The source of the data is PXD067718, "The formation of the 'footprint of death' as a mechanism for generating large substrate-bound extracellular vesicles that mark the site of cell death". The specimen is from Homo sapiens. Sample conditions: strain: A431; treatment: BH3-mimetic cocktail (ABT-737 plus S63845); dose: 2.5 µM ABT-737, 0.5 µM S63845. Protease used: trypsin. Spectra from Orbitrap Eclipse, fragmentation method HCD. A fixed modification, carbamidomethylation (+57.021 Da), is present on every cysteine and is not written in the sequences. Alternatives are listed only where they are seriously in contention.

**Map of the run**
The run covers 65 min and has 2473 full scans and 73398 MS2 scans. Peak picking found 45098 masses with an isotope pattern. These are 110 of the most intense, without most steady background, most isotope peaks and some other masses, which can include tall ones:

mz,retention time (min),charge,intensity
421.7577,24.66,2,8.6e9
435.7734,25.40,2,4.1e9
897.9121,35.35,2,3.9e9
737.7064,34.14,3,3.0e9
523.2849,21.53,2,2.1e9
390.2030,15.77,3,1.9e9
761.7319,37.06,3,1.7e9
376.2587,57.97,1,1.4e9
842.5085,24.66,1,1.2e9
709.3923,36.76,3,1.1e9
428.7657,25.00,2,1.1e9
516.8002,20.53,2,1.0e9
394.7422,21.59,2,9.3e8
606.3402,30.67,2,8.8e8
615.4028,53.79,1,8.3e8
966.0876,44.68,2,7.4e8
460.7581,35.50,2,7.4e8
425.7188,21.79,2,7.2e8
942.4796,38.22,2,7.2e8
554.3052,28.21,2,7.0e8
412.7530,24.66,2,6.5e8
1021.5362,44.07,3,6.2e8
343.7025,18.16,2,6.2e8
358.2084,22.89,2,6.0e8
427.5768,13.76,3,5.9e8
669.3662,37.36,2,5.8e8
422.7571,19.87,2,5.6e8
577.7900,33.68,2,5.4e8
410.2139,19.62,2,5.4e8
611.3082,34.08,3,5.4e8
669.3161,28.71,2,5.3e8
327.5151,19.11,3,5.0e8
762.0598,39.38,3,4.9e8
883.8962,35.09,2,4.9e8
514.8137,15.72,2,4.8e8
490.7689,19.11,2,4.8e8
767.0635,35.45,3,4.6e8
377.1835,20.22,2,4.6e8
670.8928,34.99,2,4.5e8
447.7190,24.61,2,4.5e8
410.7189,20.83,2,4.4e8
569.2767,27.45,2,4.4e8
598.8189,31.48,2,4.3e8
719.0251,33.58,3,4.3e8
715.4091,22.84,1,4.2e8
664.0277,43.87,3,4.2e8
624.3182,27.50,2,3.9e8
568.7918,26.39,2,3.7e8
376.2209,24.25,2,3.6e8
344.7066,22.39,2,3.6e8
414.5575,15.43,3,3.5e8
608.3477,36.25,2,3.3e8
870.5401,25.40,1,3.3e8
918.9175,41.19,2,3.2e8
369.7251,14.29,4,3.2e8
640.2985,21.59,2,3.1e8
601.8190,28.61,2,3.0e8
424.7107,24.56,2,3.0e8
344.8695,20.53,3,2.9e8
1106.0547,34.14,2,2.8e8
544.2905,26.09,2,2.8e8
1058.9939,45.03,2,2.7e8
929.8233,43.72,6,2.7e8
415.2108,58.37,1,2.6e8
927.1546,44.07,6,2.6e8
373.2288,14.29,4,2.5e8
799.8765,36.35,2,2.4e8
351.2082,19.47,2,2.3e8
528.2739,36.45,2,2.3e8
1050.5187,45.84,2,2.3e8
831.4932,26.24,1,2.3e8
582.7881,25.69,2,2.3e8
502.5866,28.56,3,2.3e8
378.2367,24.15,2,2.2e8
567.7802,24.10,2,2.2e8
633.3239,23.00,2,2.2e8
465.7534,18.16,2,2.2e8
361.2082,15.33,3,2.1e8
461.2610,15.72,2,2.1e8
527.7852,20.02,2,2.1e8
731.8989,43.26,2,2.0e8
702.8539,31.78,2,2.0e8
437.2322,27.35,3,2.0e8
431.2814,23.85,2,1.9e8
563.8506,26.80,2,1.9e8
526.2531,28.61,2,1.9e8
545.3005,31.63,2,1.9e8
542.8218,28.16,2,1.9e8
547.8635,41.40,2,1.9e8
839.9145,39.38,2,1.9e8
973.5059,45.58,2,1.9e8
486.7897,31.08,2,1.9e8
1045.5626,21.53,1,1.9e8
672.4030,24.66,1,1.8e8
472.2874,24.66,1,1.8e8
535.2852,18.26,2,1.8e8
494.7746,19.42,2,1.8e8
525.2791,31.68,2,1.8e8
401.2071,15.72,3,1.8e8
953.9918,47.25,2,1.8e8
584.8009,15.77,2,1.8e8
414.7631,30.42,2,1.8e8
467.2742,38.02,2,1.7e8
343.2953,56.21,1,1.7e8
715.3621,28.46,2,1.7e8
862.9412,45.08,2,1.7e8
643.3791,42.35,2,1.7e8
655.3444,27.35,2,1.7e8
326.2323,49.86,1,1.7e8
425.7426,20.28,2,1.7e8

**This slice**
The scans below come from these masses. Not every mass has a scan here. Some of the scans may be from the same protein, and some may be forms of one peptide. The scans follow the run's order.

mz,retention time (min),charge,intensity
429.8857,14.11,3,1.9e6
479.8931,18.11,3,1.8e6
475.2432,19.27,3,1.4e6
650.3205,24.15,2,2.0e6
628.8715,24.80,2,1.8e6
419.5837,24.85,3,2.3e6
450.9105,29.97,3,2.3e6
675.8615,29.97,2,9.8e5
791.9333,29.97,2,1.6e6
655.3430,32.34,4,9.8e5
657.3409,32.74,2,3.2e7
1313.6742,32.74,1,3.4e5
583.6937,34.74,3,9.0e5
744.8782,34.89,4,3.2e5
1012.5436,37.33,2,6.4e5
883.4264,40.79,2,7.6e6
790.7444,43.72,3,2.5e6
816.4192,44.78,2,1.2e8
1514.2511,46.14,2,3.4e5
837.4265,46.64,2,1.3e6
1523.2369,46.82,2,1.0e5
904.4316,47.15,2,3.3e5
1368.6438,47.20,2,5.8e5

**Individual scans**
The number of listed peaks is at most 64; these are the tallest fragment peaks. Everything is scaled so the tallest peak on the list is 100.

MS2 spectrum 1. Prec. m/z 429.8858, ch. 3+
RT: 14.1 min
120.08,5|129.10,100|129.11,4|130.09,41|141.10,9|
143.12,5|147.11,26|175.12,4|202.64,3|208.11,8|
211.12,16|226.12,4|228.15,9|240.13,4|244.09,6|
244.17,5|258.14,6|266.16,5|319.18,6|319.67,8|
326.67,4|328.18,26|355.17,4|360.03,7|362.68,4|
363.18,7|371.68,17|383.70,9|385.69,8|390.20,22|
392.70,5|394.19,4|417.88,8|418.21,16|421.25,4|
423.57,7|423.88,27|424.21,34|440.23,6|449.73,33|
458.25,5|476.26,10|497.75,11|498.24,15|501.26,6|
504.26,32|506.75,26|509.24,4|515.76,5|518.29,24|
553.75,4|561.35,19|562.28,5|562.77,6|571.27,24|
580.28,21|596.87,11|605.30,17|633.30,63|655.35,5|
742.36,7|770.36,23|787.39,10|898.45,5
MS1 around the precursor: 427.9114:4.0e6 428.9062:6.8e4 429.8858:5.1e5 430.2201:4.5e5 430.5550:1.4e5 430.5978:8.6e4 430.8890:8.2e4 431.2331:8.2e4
Possible peptides:
1. ARFEEHKNEK | almost certain, 99%
Annotation:
147.11: y1
390.20: y3
518.29: y4
655.35: y5
328.18: y5^2
392.70: y6^2
228.15: b2
504.26: b4
633.30: b5
770.36: b6
385.69: b6^2
898.45: b7
449.73: b7^2
506.75: b8^2
571.27: b9^2
129.10: y1-H2O
130.09: y1-NH3
258.14: y2-H2O
501.26: y4-NH3
319.18: y5-H2O^2
319.67: y5-NH3^2
383.70: y6-H2O^2
211.12: b2-NH3
497.75: b8-H2O^2
498.24: b8-NH3^2
562.28: b9-H2O^2
562.77: b9-NH3^2
476.26: a4
605.30: a5
742.36: a6
423.88: precursor-H2O^3
424.21: precursor-NH3^3
244.09: internal NE
266.16: internal HK
120.08: immonium F
129.11: immonium R

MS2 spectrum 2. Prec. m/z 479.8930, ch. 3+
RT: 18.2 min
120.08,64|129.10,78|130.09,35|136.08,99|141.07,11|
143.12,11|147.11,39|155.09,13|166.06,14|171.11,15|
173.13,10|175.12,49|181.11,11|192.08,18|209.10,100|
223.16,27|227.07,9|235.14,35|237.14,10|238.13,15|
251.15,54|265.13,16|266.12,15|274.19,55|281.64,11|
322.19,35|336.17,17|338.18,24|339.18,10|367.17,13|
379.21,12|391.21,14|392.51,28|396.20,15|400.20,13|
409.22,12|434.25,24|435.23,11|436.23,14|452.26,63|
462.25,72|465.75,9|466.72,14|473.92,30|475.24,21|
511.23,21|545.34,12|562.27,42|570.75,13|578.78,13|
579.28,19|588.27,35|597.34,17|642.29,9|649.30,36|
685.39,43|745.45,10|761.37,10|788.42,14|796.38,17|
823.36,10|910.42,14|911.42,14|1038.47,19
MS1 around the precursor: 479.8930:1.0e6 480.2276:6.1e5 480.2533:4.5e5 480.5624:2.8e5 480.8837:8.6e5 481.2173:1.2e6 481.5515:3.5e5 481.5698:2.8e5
Possible peptides:
1. YVHQNFSSHYR | almost certain, 99%
Annotation:
175.12: y1
338.18: y2
475.24: y3
238.13: y3^2
562.27: y4
281.64: y4^2
649.30: y5
796.38: y6
910.42: y7
1038.47: y8
588.27: y9^2
392.51: y9^3
400.20: b3
642.29: b5
511.23: b4-NH3
235.14: a2
120.08: immonium F
136.08: immonium Y
911.42: y7 M+1

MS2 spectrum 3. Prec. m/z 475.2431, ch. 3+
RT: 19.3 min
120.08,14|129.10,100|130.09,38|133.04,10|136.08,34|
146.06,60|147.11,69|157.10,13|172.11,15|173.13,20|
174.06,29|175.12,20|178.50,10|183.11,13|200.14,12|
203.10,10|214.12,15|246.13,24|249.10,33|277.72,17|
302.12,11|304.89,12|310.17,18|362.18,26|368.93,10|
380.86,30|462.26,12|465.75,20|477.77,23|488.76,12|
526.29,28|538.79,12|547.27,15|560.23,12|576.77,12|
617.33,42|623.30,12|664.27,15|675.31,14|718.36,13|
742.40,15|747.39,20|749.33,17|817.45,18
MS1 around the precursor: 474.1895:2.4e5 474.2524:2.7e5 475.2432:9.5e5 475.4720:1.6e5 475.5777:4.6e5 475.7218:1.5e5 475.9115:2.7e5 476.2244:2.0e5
Possible peptides:
1. (+42.01)-MQAPHKEHLYK | almost certain, 99%
Annotation:
147.11: y1
310.17: y2
817.45: y6
477.77: y7^2
526.29: y8^2
174.06: b1
302.12: b2
129.10: y1-H2O
130.09: y1-NH3
617.33: y10-NH3^2
146.06: a1
742.40: internal PHKEHL
136.08: immonium Y

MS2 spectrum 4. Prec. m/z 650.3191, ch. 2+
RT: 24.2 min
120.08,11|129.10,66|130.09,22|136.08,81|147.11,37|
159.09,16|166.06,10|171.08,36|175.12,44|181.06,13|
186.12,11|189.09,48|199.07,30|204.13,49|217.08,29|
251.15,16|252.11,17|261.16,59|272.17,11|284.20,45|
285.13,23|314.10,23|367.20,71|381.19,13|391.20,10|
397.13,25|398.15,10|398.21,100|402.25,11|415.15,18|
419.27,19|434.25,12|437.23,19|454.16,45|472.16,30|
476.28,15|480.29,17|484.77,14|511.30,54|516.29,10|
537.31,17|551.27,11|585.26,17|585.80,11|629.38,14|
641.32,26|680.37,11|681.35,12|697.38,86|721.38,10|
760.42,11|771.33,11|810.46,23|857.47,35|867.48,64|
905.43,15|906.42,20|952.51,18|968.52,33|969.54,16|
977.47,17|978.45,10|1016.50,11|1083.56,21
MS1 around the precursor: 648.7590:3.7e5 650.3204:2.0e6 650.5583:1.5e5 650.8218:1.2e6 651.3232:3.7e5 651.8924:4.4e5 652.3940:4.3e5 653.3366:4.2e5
Possible peptides:
1. ESDTGLWLHNK | almost certain, 99%
Annotation:
147.11: y1
261.16: y2
398.21: y3
511.30: y4
697.38: y5
810.46: y6
867.48: y7
434.25: y7^2
968.52: y8
484.77: y8^2
1083.56: y9
585.80: y10^2
217.08: b2
129.10: y1-H2O
130.09: y1-NH3
381.19: y3-NH3
199.07: b2-H2O
314.10: b3-H2O
415.15: b4-H2O
472.16: b5-H2O
771.33: b7-H2O
189.09: a2
641.32: precursor-H2O^2
251.15: internal LH
252.11: internal HN
437.23: internal WLH
551.27: internal WLHN
159.09: immonium W

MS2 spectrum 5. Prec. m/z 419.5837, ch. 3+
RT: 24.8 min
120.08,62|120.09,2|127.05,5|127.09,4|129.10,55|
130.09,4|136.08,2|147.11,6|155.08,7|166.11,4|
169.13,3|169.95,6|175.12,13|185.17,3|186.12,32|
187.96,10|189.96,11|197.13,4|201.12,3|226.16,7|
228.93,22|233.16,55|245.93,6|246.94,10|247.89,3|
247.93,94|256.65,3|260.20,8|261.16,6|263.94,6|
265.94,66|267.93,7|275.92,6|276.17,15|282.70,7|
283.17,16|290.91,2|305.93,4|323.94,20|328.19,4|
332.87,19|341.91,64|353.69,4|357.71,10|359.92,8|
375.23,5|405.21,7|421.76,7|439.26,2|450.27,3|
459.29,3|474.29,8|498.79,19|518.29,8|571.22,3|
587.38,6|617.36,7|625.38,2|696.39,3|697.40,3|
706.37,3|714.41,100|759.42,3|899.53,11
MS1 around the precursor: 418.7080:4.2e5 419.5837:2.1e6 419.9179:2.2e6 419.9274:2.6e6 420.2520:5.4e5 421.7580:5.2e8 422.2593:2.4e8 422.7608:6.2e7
Possible peptides:
1. FIPGKPVLETR | almost certain, 99%
Annotation:
175.12: y1
276.17: y2
405.21: y3
518.29: y4
617.36: y5
714.41: y6
357.71: y6^2
421.76: y7^2
899.53: y8
450.27: y8^2
498.79: y9^2
332.87: y9^3
261.16: b2
233.16: a2
283.17: internal PGK
439.26: internal PVLE
120.08: immonium F

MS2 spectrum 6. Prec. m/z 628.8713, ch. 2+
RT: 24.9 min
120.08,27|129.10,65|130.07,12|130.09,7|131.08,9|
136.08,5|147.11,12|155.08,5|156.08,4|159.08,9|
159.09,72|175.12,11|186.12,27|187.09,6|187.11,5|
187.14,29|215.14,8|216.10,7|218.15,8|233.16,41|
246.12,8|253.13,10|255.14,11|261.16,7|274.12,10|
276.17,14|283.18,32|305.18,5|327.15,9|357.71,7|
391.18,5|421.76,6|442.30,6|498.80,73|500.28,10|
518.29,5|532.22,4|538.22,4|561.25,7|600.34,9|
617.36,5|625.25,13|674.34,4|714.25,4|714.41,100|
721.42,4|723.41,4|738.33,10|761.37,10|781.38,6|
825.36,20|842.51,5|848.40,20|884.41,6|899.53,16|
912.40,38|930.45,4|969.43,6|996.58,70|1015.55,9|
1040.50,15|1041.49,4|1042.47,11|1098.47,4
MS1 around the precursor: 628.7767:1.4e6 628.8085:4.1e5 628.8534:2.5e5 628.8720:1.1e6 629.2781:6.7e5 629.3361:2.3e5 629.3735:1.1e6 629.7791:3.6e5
Same neutral mass as scan 5, at another charge and at about the same time. Recurring here: that scan's y2, y4, y5, y6, y6^2, y7^2, y8 and y9^2.
Possible peptides:
1. FIPGKPVLETR | almost certain, 99%
Annotation:
175.12: y1
276.17: y2
518.29: y4
617.36: y5
714.41: y6
357.71: y6^2
842.51: y7
421.76: y7^2
899.53: y8
996.58: y9
498.80: y9^2
261.16: b2
500.28: y4-H2O
233.16: a2
155.08: internal PG
186.12: internal GK
283.18: internal PGK
120.08: immonium F

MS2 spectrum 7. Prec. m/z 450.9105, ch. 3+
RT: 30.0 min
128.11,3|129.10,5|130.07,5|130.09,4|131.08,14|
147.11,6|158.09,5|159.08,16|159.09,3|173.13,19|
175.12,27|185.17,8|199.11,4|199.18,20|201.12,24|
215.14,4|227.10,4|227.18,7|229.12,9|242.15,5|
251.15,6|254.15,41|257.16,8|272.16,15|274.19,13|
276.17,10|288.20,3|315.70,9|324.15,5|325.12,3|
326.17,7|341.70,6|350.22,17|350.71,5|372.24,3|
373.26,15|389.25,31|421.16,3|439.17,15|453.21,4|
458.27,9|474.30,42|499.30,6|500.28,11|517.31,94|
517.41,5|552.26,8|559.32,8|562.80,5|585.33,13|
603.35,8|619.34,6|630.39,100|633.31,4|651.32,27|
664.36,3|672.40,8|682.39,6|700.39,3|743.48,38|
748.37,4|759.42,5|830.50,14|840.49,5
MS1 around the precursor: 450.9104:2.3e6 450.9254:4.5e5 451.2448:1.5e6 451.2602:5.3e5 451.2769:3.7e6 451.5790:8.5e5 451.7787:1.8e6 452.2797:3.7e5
Possible peptides:
1. VLHWDPETVVR | almost certain, 99%
Annotation:
175.12: y1
274.19: y2
373.26: y3
474.30: y4
603.35: y5
700.39: y6
350.71: y6^2
350.22: b3
651.32: b5
326.17: b5^2
748.37: b6
158.09: y1-NH3
257.16: y2-NH3
585.33: y5-H2O
682.39: y6-H2O
341.70: y6-H2O^2
633.31: b5-H2O
185.17: a2
439.17: internal HWD
552.26: internal LHWD
159.09: immonium W
Probably co-isolated: ASLLQLTR (2+, m/z 451.28): b2 159.08, b3 272.16, y2 276.17, y3 389.25, y4 517.31, y5 630.39, y6 743.48, y7 830.50

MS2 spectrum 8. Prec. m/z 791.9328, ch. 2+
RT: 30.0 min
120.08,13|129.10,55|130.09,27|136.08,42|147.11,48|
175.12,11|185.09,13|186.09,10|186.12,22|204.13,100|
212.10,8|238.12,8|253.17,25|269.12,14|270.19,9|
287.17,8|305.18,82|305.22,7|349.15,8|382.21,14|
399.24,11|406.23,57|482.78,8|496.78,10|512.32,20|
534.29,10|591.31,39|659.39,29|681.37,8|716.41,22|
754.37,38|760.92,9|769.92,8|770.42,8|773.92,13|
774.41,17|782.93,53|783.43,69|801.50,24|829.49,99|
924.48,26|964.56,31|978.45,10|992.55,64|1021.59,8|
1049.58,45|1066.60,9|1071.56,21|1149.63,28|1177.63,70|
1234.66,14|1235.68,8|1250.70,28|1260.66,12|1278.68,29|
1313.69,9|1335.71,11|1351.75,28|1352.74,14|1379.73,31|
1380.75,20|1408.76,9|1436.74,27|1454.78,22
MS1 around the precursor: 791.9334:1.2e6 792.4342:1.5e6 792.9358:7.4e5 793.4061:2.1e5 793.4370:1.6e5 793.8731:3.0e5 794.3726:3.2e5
Possible peptides:
1. LREIFGLYGQTTGK | almost certain, 99%
Annotation:
147.11: y1
204.13: y2
305.18: y3
406.23: y4
534.29: y5
591.31: y6
754.37: y7
924.48: y9
1071.56: y10
270.19: b2
399.24: b3
512.32: b4
659.39: b5
716.41: b6
829.49: b7
992.55: b8
496.78: b8^2
1049.58: b9
1177.63: b10
1278.68: b11
1379.73: b12
1436.74: b13
129.10: y1-H2O
130.09: y1-NH3
186.12: y2-H2O
287.17: y3-H2O
253.17: b2-NH3
382.21: b3-NH3
1260.66: b11-H2O
681.37: b12-H2O^2
801.50: a7
964.56: a8
1021.59: a9
1250.70: a11
1408.76: a13
782.93: precursor-H2O^2
783.43: precursor-NH3^2
186.09: internal GQ
349.15: internal YGQ
120.08: immonium F
136.08: immonium Y

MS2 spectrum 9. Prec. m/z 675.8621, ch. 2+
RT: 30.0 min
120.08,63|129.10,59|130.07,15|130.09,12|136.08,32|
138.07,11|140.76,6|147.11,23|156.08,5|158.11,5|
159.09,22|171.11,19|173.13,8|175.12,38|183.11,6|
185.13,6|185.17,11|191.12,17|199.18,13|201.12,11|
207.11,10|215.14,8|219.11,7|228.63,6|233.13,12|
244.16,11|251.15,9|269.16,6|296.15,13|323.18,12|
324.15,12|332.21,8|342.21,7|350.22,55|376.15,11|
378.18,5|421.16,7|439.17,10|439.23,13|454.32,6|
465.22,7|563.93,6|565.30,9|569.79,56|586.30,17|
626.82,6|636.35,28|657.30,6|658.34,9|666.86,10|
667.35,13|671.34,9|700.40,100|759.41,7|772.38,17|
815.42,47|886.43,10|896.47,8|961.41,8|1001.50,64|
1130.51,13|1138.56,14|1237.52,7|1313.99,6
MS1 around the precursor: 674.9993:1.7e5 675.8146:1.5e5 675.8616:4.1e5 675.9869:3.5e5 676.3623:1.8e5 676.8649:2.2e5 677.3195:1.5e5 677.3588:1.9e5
The same neutral mass as scan 7, in a different charge state and at about the same time. Recurring here: that scan's b3, y1 and y6.
Possible peptides:
1. VLHWDPETVVR | almost certain, 99%
Annotation:
175.12: y1
700.40: y6
815.42: y7
1001.50: y8
1138.56: y9
569.79: y9^2
350.22: b3
332.21: b3-H2O
185.17: a2
666.86: precursor-H2O^2
667.35: precursor-NH3^2
173.13: internal TV-CO
201.12: internal TV
251.15: internal LH
296.15: internal HW-CO
324.15: internal HW
159.09: immonium W

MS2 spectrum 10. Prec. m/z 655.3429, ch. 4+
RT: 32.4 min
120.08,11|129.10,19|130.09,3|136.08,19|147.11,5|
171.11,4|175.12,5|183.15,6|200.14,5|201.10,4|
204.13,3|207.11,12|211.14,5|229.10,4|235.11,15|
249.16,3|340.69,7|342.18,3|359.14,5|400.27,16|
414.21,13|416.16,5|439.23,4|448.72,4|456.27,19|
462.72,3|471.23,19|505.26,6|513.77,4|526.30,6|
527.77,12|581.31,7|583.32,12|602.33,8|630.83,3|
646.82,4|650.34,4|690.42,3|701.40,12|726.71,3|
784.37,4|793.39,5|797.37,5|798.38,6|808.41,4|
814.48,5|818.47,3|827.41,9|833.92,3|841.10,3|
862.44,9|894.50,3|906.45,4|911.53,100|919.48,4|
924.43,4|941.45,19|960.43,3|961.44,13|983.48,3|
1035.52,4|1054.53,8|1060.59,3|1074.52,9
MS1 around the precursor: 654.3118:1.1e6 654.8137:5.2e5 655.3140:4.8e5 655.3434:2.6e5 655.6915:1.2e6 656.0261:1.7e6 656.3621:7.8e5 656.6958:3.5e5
Possible peptides:
1. GEILARYTTTEKLSINLFM(+15.99)GSEK as its M+1 isotope | less likely, 35%
2. other | more likely than not, 65%
Annotation:
147.11: y1
827.41: y7
414.21: y7^2
941.45: y8
471.23: y8^2
1054.53: y9
527.77: y9^2
129.10: y1-H2O
130.09: y1-NH3
924.43: y8-NH3
439.23: y8-CH4SO^2
462.72: y8-NH3^2
120.08: immonium F
136.08: immonium Y

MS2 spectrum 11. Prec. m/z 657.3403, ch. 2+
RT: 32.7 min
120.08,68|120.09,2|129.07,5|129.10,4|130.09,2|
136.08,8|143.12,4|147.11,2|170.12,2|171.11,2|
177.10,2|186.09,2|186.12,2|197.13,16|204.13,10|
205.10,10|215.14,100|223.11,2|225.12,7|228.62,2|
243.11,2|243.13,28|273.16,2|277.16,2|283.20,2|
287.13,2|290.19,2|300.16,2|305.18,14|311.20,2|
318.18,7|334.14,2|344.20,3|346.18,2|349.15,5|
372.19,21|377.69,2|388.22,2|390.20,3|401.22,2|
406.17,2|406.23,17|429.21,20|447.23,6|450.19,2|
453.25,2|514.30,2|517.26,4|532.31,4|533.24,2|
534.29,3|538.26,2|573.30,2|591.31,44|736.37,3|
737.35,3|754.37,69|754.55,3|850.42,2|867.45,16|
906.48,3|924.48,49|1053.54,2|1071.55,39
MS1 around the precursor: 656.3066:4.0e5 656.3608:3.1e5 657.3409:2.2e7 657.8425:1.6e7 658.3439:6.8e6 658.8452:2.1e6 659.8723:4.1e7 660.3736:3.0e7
Relative to scan 8, this peptide measures about 269.19 Da lighter. Recurring here: scan 8's y2, y3, y4, y5, y6, y7, y9 and y10. Shifted by that mass: scan 8's b4 to 243.13 (b2 here), b5 to 390.20 (b3 here), b6 to 447.23 (b4 here).
Possible peptides:
1. EIFGLYGQTTGK | almost certain, 99%
Annotation:
147.11: y1
204.13: y2
305.18: y3
406.23: y4
534.29: y5
591.31: y6
754.37: y7
377.69: y7^2
867.45: y8
924.48: y9
1071.55: y10
243.13: b2
390.20: b3
447.23: b4
129.10: y1-H2O
130.09: y1-NH3
186.12: y2-H2O
388.22: y4-H2O
517.26: y5-NH3
573.30: y6-H2O
736.37: y7-H2O
737.35: y7-NH3
850.42: y8-NH3
906.48: y9-H2O
1053.54: y10-H2O
225.12: b2-H2O
372.19: b3-H2O
429.21: b4-H2O
215.14: a2
143.12: internal GL-CO
171.11: internal GL
177.10: internal FG-CO
186.09: internal GQ
205.10: internal FG
277.16: internal LY
287.13: internal GQT
318.18: internal IFG
349.15: internal YGQ
120.08: immonium F
136.08: immonium Y

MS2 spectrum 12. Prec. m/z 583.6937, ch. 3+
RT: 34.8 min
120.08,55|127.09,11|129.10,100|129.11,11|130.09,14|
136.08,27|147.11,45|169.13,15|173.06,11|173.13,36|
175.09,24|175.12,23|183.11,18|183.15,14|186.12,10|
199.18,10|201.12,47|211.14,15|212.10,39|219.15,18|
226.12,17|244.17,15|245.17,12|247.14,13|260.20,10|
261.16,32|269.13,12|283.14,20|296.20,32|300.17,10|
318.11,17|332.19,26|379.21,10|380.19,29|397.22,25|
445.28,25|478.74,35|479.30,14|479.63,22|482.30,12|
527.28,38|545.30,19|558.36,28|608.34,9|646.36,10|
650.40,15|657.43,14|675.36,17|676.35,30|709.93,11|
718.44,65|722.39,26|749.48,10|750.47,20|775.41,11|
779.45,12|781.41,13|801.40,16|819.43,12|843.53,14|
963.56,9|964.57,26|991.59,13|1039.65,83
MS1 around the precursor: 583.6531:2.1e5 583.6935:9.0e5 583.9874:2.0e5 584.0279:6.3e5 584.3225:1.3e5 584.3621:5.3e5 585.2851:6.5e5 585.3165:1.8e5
Possible peptides:
1. LSLPNGKPVSVVLLANK | almost certain, 99%
Annotation:
147.11: y1
261.16: y2
332.19: y3
445.28: y4
558.36: y5
657.43: y6
843.53: y8
1039.65: y10
718.44: y14^2
201.12: b2
129.10: y1-H2O
130.09: y1-NH3
709.93: y14-NH3^2
183.11: b2-H2O
296.20: b3-H2O
173.13: a2
269.13: internal PNG
300.17: internal NGK
397.22: internal PNGK
482.30: internal PVSVV

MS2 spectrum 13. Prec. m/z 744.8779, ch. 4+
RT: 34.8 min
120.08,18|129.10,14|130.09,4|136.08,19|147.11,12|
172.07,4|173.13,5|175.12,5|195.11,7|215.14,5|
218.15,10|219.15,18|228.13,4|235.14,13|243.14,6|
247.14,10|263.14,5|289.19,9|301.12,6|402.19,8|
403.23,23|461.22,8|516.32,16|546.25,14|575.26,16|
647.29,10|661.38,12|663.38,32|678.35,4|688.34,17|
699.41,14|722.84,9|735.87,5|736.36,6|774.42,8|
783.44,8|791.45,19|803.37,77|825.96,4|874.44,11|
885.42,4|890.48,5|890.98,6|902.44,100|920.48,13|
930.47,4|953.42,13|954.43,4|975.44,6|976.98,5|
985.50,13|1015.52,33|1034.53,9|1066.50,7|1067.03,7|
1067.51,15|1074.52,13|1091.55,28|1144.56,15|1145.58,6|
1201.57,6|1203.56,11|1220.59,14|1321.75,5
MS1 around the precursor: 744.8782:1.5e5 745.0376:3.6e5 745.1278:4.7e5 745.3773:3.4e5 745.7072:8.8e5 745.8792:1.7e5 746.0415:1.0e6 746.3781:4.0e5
Possible peptides:
1. HILANECDLMESIEPDVVKPHLTSTK | highly likely, 90%
Annotation:
147.11: y1
783.44: y7
1321.75: y12
661.38: y12^2
825.96: y15^2
890.48: y16^2
678.35: b6
953.42: b8
1066.50: b9
129.10: y1-H2O
130.09: y1-NH3
975.44: b17-NH3^2
890.98: y16^2 M+1

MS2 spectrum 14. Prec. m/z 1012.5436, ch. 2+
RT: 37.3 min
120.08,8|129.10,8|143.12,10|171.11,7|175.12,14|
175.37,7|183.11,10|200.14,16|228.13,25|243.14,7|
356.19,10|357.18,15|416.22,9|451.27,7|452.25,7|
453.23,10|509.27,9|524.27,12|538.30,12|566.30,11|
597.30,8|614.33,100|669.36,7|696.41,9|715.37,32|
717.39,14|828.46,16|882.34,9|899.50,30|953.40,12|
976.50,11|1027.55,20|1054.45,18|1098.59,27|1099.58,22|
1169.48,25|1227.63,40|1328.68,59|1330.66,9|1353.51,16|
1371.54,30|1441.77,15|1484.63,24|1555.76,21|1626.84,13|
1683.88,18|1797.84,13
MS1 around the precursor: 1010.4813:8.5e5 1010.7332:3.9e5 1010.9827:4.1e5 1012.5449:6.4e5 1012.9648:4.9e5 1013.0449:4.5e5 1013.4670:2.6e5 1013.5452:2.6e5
Possible peptides:
1. GLGLGANLTEAQALTPTGPSR | almost certain, 99%
Annotation:
175.12: y1
416.22: y4
614.33: y6
715.37: y7
828.46: y8
899.50: y9
1027.55: y10
1098.59: y11
1227.63: y12
1328.68: y13
1441.77: y14
1626.84: y16
1683.88: y17
171.11: b2
228.13: b3
696.41: b8
597.30: y6-NH3
451.27: b6-H2O
566.30: b7-NH3
143.12: a2
200.14: a3
356.19: internal LGAN
357.18: internal TPTG

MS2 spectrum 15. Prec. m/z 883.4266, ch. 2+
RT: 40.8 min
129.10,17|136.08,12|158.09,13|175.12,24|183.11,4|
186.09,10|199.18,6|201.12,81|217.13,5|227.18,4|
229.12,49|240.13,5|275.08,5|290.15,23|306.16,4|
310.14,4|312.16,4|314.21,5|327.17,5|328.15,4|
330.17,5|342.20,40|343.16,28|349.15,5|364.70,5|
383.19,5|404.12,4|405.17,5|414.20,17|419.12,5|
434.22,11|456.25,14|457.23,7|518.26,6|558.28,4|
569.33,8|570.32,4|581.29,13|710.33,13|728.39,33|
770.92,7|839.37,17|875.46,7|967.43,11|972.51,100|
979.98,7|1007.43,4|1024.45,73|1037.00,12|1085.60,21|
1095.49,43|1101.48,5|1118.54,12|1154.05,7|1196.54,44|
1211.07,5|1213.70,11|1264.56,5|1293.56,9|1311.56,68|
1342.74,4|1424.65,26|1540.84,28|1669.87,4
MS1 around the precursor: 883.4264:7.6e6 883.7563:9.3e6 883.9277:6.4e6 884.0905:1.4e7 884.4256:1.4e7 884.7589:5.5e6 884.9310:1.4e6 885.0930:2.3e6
Possible peptides:
1. LDILDTAGQEEFGAMR | almost certain, 99%
Annotation:
175.12: y1
306.16: y2
434.22: y4
581.29: y5
710.33: y6
839.37: y7
967.43: y8
1024.45: y9
1095.49: y10
1196.54: y11
1311.56: y12
1424.65: y13
229.12: b2
342.20: b3
158.09: y1-NH3
1007.43: y9-NH3
1293.56: y12-H2O
201.12: a2
314.21: a3
186.09: internal GQ
199.18: internal IL-CO
227.18: internal IL
312.16: internal LDT-H2O
330.17: internal LDT
Probably co-isolated: DINAYNCEEPTEKLPFPIIDDR (3+, m/z 883.76): y2 290.15, b3 343.16, y3 405.17, b4 414.20, y4 518.26, y6 728.39, y7 875.46, y8 972.51, y9 1085.60, y10 1213.70, y11 1342.74, y13 1540.84, y14 1669.87

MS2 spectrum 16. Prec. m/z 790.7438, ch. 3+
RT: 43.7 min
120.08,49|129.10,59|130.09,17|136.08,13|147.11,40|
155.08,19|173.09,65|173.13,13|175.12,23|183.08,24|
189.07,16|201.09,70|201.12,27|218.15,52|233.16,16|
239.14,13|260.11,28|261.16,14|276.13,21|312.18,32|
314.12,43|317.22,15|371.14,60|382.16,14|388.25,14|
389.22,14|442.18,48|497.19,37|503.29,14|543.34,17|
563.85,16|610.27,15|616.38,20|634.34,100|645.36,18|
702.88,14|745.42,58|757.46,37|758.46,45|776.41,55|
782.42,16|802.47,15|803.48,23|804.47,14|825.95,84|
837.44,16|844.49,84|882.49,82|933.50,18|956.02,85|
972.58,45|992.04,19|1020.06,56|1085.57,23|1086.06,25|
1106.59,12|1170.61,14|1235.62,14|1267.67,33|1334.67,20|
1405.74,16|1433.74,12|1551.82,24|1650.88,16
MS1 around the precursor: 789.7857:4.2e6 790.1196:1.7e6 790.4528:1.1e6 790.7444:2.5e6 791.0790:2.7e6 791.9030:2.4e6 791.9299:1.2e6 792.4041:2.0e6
Possible peptides:
1. EAMGAFIVFDVTRPATFEAVAK | almost certain, 99%
Annotation:
147.11: y1
218.15: y2
317.22: y3
388.25: y4
933.50: y9
645.36: y12^2
702.88: y13^2
1551.82: y14
776.41: y14^2
1650.88: y15
825.95: y15^2
882.49: y16^2
956.02: y17^2
1020.06: y19^2
1085.57: y20^2
201.09: b2
129.10: y1-H2O
130.09: y1-NH3
201.12: y2-NH3
183.08: b2-H2O
314.12: b3-H2O
371.14: b4-H2O
442.18: b5-H2O
173.09: a2
189.07: internal MG
233.16: internal FI-CO
260.11: internal AMG
261.16: internal FI
276.13: internal GAF
389.22: internal GAFI
120.08: immonium F

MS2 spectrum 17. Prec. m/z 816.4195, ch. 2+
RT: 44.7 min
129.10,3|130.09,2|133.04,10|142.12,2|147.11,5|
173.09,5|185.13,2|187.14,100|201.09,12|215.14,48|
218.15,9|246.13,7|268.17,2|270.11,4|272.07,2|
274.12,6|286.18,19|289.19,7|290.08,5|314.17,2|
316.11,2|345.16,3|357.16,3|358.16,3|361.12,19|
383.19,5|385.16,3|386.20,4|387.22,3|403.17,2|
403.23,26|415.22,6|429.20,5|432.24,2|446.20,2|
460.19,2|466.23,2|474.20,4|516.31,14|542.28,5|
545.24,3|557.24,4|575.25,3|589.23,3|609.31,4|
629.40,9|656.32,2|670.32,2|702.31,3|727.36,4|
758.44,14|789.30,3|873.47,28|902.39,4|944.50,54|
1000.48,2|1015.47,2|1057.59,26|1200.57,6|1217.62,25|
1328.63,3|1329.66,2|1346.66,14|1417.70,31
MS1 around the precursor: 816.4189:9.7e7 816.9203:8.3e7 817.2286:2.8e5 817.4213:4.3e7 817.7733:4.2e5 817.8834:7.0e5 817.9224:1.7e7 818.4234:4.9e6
Possible peptides:
1. TIAECLADELINAAK | almost certain, 99%
Annotation:
147.11: y1
218.15: y2
289.19: y3
403.23: y4
516.31: y5
629.40: y6
758.44: y7
873.47: y8
944.50: y9
1057.59: y10
1217.62: y11
609.31: y11^2
1346.66: y12
1417.70: y13
215.14: b2
286.18: b3
415.22: b4
575.25: b5
129.10: y1-H2O
130.09: y1-NH3
386.20: y4-NH3
268.17: b3-H2O
557.24: b5-H2O
670.32: b6-H2O
187.14: a2
387.22: a4
173.09: internal AE-CO
185.13: internal IA
201.09: internal AE
246.13: internal CL-CO
272.07: internal EC-H2O
274.12: internal CL
290.08: internal EC
314.17: internal IAE
316.11: internal ADE
345.16: internal CLA
358.16: internal DEL
361.12: internal AEC
385.16: internal ECL-H2O
403.17: internal ECL
429.20: internal LADE
460.19: internal CLAD
474.20: internal IAEC
133.04: immonium C(cam)

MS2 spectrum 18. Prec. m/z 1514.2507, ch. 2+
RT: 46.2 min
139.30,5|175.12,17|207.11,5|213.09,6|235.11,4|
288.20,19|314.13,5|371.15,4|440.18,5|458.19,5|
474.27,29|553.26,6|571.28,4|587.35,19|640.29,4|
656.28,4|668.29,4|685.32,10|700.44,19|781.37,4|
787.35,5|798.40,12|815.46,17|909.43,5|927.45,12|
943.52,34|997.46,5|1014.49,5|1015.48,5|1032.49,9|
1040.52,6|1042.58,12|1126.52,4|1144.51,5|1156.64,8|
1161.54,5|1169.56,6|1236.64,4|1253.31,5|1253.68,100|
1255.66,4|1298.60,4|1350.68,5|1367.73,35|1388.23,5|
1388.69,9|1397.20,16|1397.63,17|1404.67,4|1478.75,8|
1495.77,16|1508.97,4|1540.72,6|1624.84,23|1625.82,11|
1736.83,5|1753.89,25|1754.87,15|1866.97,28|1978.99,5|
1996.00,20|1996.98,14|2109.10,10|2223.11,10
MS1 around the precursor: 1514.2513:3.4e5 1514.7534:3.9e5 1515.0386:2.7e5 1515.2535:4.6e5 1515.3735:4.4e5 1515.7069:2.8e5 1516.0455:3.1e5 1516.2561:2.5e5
Possible peptides:
1. SFPDTGSLNLELEEQNPNVQDILGELR | almost certain, 99%
Annotation:
175.12: y1
288.20: y2
474.27: y4
587.35: y5
700.44: y6
815.46: y7
943.52: y8
1042.58: y9
1156.64: y10
1253.68: y11
1367.73: y12
1495.77: y13
1624.84: y14
1753.89: y15
1866.97: y16
1996.00: y17
2109.10: y18
2223.11: y19
1397.20: y25^2
235.11: b2
1032.49: b10
1161.54: b11
1236.64: y11-NH3
1350.68: y12-NH3
1478.75: y13-NH3
1736.83: y15-NH3
1978.99: y17-NH3
1388.69: y25-NH3^2
787.35: b8-H2O
1014.49: b10-H2O
1015.48: b10-NH3
1144.51: b11-NH3
207.11: a2
213.09: internal PD
314.13: internal PDT
458.19: internal PDTGS
571.28: internal PDTGSL

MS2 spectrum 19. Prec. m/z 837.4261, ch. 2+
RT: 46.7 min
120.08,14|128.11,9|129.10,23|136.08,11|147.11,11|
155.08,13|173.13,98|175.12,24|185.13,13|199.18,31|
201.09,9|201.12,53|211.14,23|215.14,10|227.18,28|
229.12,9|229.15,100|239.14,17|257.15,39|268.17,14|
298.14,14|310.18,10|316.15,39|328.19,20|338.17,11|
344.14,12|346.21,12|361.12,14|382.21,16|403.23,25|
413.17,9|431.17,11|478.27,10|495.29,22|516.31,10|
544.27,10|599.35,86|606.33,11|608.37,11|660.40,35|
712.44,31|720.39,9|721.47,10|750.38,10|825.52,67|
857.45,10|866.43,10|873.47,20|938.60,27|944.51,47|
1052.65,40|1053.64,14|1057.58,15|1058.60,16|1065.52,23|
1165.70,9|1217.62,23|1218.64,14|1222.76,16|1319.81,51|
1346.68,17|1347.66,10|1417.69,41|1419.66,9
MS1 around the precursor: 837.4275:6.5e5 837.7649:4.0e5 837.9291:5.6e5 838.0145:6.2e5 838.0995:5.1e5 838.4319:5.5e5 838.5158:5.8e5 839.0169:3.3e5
Possible peptides:
1. (+42.01)-TIAECLADELINAAK | about even, 40%
2. other | about even, 60%
Annotation:
147.11: y1
403.23: y4
516.31: y5
873.47: y8
944.51: y9
1057.58: y10
1217.62: y11
1346.68: y12
1417.69: y13
257.15: b2
328.19: b3
129.10: y1-H2O
201.12: y2-NH3
239.14: b2-H2O
310.18: b3-H2O
229.15: a2
361.12: internal AEC

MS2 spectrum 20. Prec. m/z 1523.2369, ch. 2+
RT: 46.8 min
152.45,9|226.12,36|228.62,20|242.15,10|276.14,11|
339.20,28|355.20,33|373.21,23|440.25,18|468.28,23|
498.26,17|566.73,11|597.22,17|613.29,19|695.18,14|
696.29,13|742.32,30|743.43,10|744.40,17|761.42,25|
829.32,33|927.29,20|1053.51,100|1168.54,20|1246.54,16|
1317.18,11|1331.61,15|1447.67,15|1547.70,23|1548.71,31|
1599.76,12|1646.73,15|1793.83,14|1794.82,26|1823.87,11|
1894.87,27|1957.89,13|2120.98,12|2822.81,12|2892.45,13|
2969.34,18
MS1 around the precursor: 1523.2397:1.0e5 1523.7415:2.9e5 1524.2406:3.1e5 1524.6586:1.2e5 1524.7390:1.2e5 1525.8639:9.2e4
Possible peptides:
1. SALTIQFIQSYFVTDYDPTIEDSYTK | highly likely, 90%
Annotation:
498.26: y4
613.29: y5
742.32: y6
1053.51: y9
1168.54: y10
1331.61: y11
1547.70: y13
1646.73: y14
1793.83: y15
373.21: b4
761.42: b7
355.20: b4-H2O
468.28: b5-H2O
744.40: b7-NH3
242.15: internal IQ
276.14: internal QF
1548.71: y13 M+1

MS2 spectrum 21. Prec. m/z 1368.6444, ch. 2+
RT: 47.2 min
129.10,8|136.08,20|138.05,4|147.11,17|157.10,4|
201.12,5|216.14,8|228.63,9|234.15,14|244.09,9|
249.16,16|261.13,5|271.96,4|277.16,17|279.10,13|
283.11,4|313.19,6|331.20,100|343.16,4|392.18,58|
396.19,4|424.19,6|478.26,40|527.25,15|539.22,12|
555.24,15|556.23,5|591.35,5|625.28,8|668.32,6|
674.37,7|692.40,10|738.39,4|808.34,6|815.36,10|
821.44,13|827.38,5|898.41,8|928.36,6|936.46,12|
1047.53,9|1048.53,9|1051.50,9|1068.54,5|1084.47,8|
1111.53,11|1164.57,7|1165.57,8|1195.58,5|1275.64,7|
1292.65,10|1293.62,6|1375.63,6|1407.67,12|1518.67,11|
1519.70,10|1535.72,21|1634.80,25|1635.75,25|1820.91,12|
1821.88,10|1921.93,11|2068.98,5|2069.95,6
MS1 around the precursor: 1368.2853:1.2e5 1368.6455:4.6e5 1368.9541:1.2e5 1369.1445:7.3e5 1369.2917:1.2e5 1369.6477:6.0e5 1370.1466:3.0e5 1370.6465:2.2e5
Possible peptides:
1. YIDYLM(+15.99)TWVQDQLDDETLFPSK | almost certain, 99%
Annotation:
147.11: y1
234.15: y2
331.20: y3
478.26: y4
591.35: y5
692.40: y6
821.44: y7
936.46: y8
1051.50: y9
1164.57: y10
1292.65: y11
1407.67: y12
1535.72: y13
1634.80: y14
1820.91: y15
1921.93: y16
2068.98: y17
277.16: b2
392.18: b3
555.24: b4
668.32: b5
815.36: b6
129.10: y1-H2O
216.14: y2-H2O
313.19: y3-H2O
1518.67: y13-NH3
898.41: b7-H2O
1084.47: b8-H2O
249.16: a2
527.25: a4
244.09: internal QD
261.13: internal LM(+15.99)
279.10: internal DY
424.19: internal YLM(+15.99)
539.22: internal DYLM(+15.99)
136.08: immonium Y
1165.57: y10 M+1

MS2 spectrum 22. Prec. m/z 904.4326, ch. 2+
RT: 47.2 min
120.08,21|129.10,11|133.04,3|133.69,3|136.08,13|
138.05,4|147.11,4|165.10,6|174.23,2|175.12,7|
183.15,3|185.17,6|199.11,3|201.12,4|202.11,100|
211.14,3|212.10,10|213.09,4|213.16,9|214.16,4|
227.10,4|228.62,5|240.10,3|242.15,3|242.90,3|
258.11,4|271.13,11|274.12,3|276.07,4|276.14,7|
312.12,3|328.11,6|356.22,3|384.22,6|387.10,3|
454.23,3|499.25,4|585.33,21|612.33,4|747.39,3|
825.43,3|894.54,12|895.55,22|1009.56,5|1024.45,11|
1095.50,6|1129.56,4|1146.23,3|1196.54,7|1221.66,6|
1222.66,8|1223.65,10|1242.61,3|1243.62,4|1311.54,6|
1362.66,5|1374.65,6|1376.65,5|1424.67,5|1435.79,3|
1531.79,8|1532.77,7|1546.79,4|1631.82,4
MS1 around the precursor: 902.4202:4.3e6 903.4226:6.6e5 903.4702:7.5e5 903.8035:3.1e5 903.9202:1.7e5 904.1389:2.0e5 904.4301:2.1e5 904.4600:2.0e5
Relative to scan 15, this peptide measures about 42.01 Da heavier. The peaks in common include that scan's y1, y9, y10, y11, y12 and y13. Shifted by that mass: scan 15's b2 to 271.13, b3 to 384.22.
Possible peptides:
1. (+42.01)-LDILDTAGQEEFGAMR | highly likely, 85%
2. other | less likely, 15%
Annotation:
175.12: y1
1024.45: y9
1095.50: y10
1196.54: y11
1311.54: y12
1424.67: y13
271.13: b2
384.22: b3
612.33: b5
1374.65: b12
356.22: a3
120.08: immonium F

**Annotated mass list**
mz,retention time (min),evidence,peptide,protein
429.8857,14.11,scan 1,ARFEEHKNEK,NDUFB9
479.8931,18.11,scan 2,YVHQNFSSHYR,RAB38
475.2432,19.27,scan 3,(+42.01)-MQAPHKEHLYK,RAB38
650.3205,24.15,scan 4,ESDTGLWLHNK,NELFA
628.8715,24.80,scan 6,FIPGKPVLETR,NFU1
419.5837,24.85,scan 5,FIPGKPVLETR,NFU1
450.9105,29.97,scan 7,VLHWDPETVVR,RAB38
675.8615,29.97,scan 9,VLHWDPETVVR,RAB38
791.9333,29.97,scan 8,LREIFGLYGQTTGK,SAR1A
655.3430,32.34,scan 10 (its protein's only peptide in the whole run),GEILARYTTTEKLSINLFM(+15.99)GSEK as its M+1 isotope (only a guess),"VPS35L, if the peptide is right (rests on one peptide)"
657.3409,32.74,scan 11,EIFGLYGQTTGK,SAR1A
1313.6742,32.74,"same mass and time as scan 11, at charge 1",EIFGLYGQTTGK,SAR1A
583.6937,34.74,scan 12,LSLPNGKPVSVVLLANK,RAB38
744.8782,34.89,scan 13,HILANECDLMESIEPDVVKPHLTSTK,RAB38
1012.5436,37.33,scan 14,GLGLGANLTEAQALTPTGPSR,GPKOW
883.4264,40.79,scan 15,LDILDTAGQEEFGAMR,RRAS2 (or a close relative)
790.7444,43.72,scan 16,EAMGAFIVFDVTRPATFEAVAK,RAB38
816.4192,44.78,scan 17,TIAECLADELINAAK,RPS5
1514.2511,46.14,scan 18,SFPDTGSLNLELEEQNPNVQDILGELR,NELFA
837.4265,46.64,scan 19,(+42.01)-TIAECLADELINAAK (only a guess),"RPS5, if the peptide is right"
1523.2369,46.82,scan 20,SALTIQFIQSYFVTDYDPTIEDSYTK,RRAS2
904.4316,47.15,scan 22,(+42.01)-LDILDTAGQEEFGAMR,RRAS2 (or a close relative)
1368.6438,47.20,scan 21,YIDYLM(+15.99)TWVQDQLDDETLFPSK,MOB1A (or a close relative)

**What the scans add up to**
- Scans 2, 3, 7, 9, 12, 13 and 16: 6 peptides of Ras-related protein Rab-38 (RAB38, P57729). These scans cover residues 1-11, 29-39, 50-60, 82-103, 112-128 and 176-201 of its 211 residues.
- Scans 4 and 18: 2 peptides of Negative elongation factor A (NELFA, Q9H3P2). These scans cover residues 6-16 and 99-125 of its 528 residues.
- Scans 8 and 11: 2 peptides of Small COPII coat GTPase SAR1A (SAR1A, Q9NR31). These scans cover residues 147-160 of its 198 residues.
- Scans 15, 20 and 22: 2 peptides of Ras-related protein R-Ras2 (RRAS2, P62070). These scans cover residues 28-53 and 64-79 of its 204 residues. 1 of the peptides could also come from a close relative.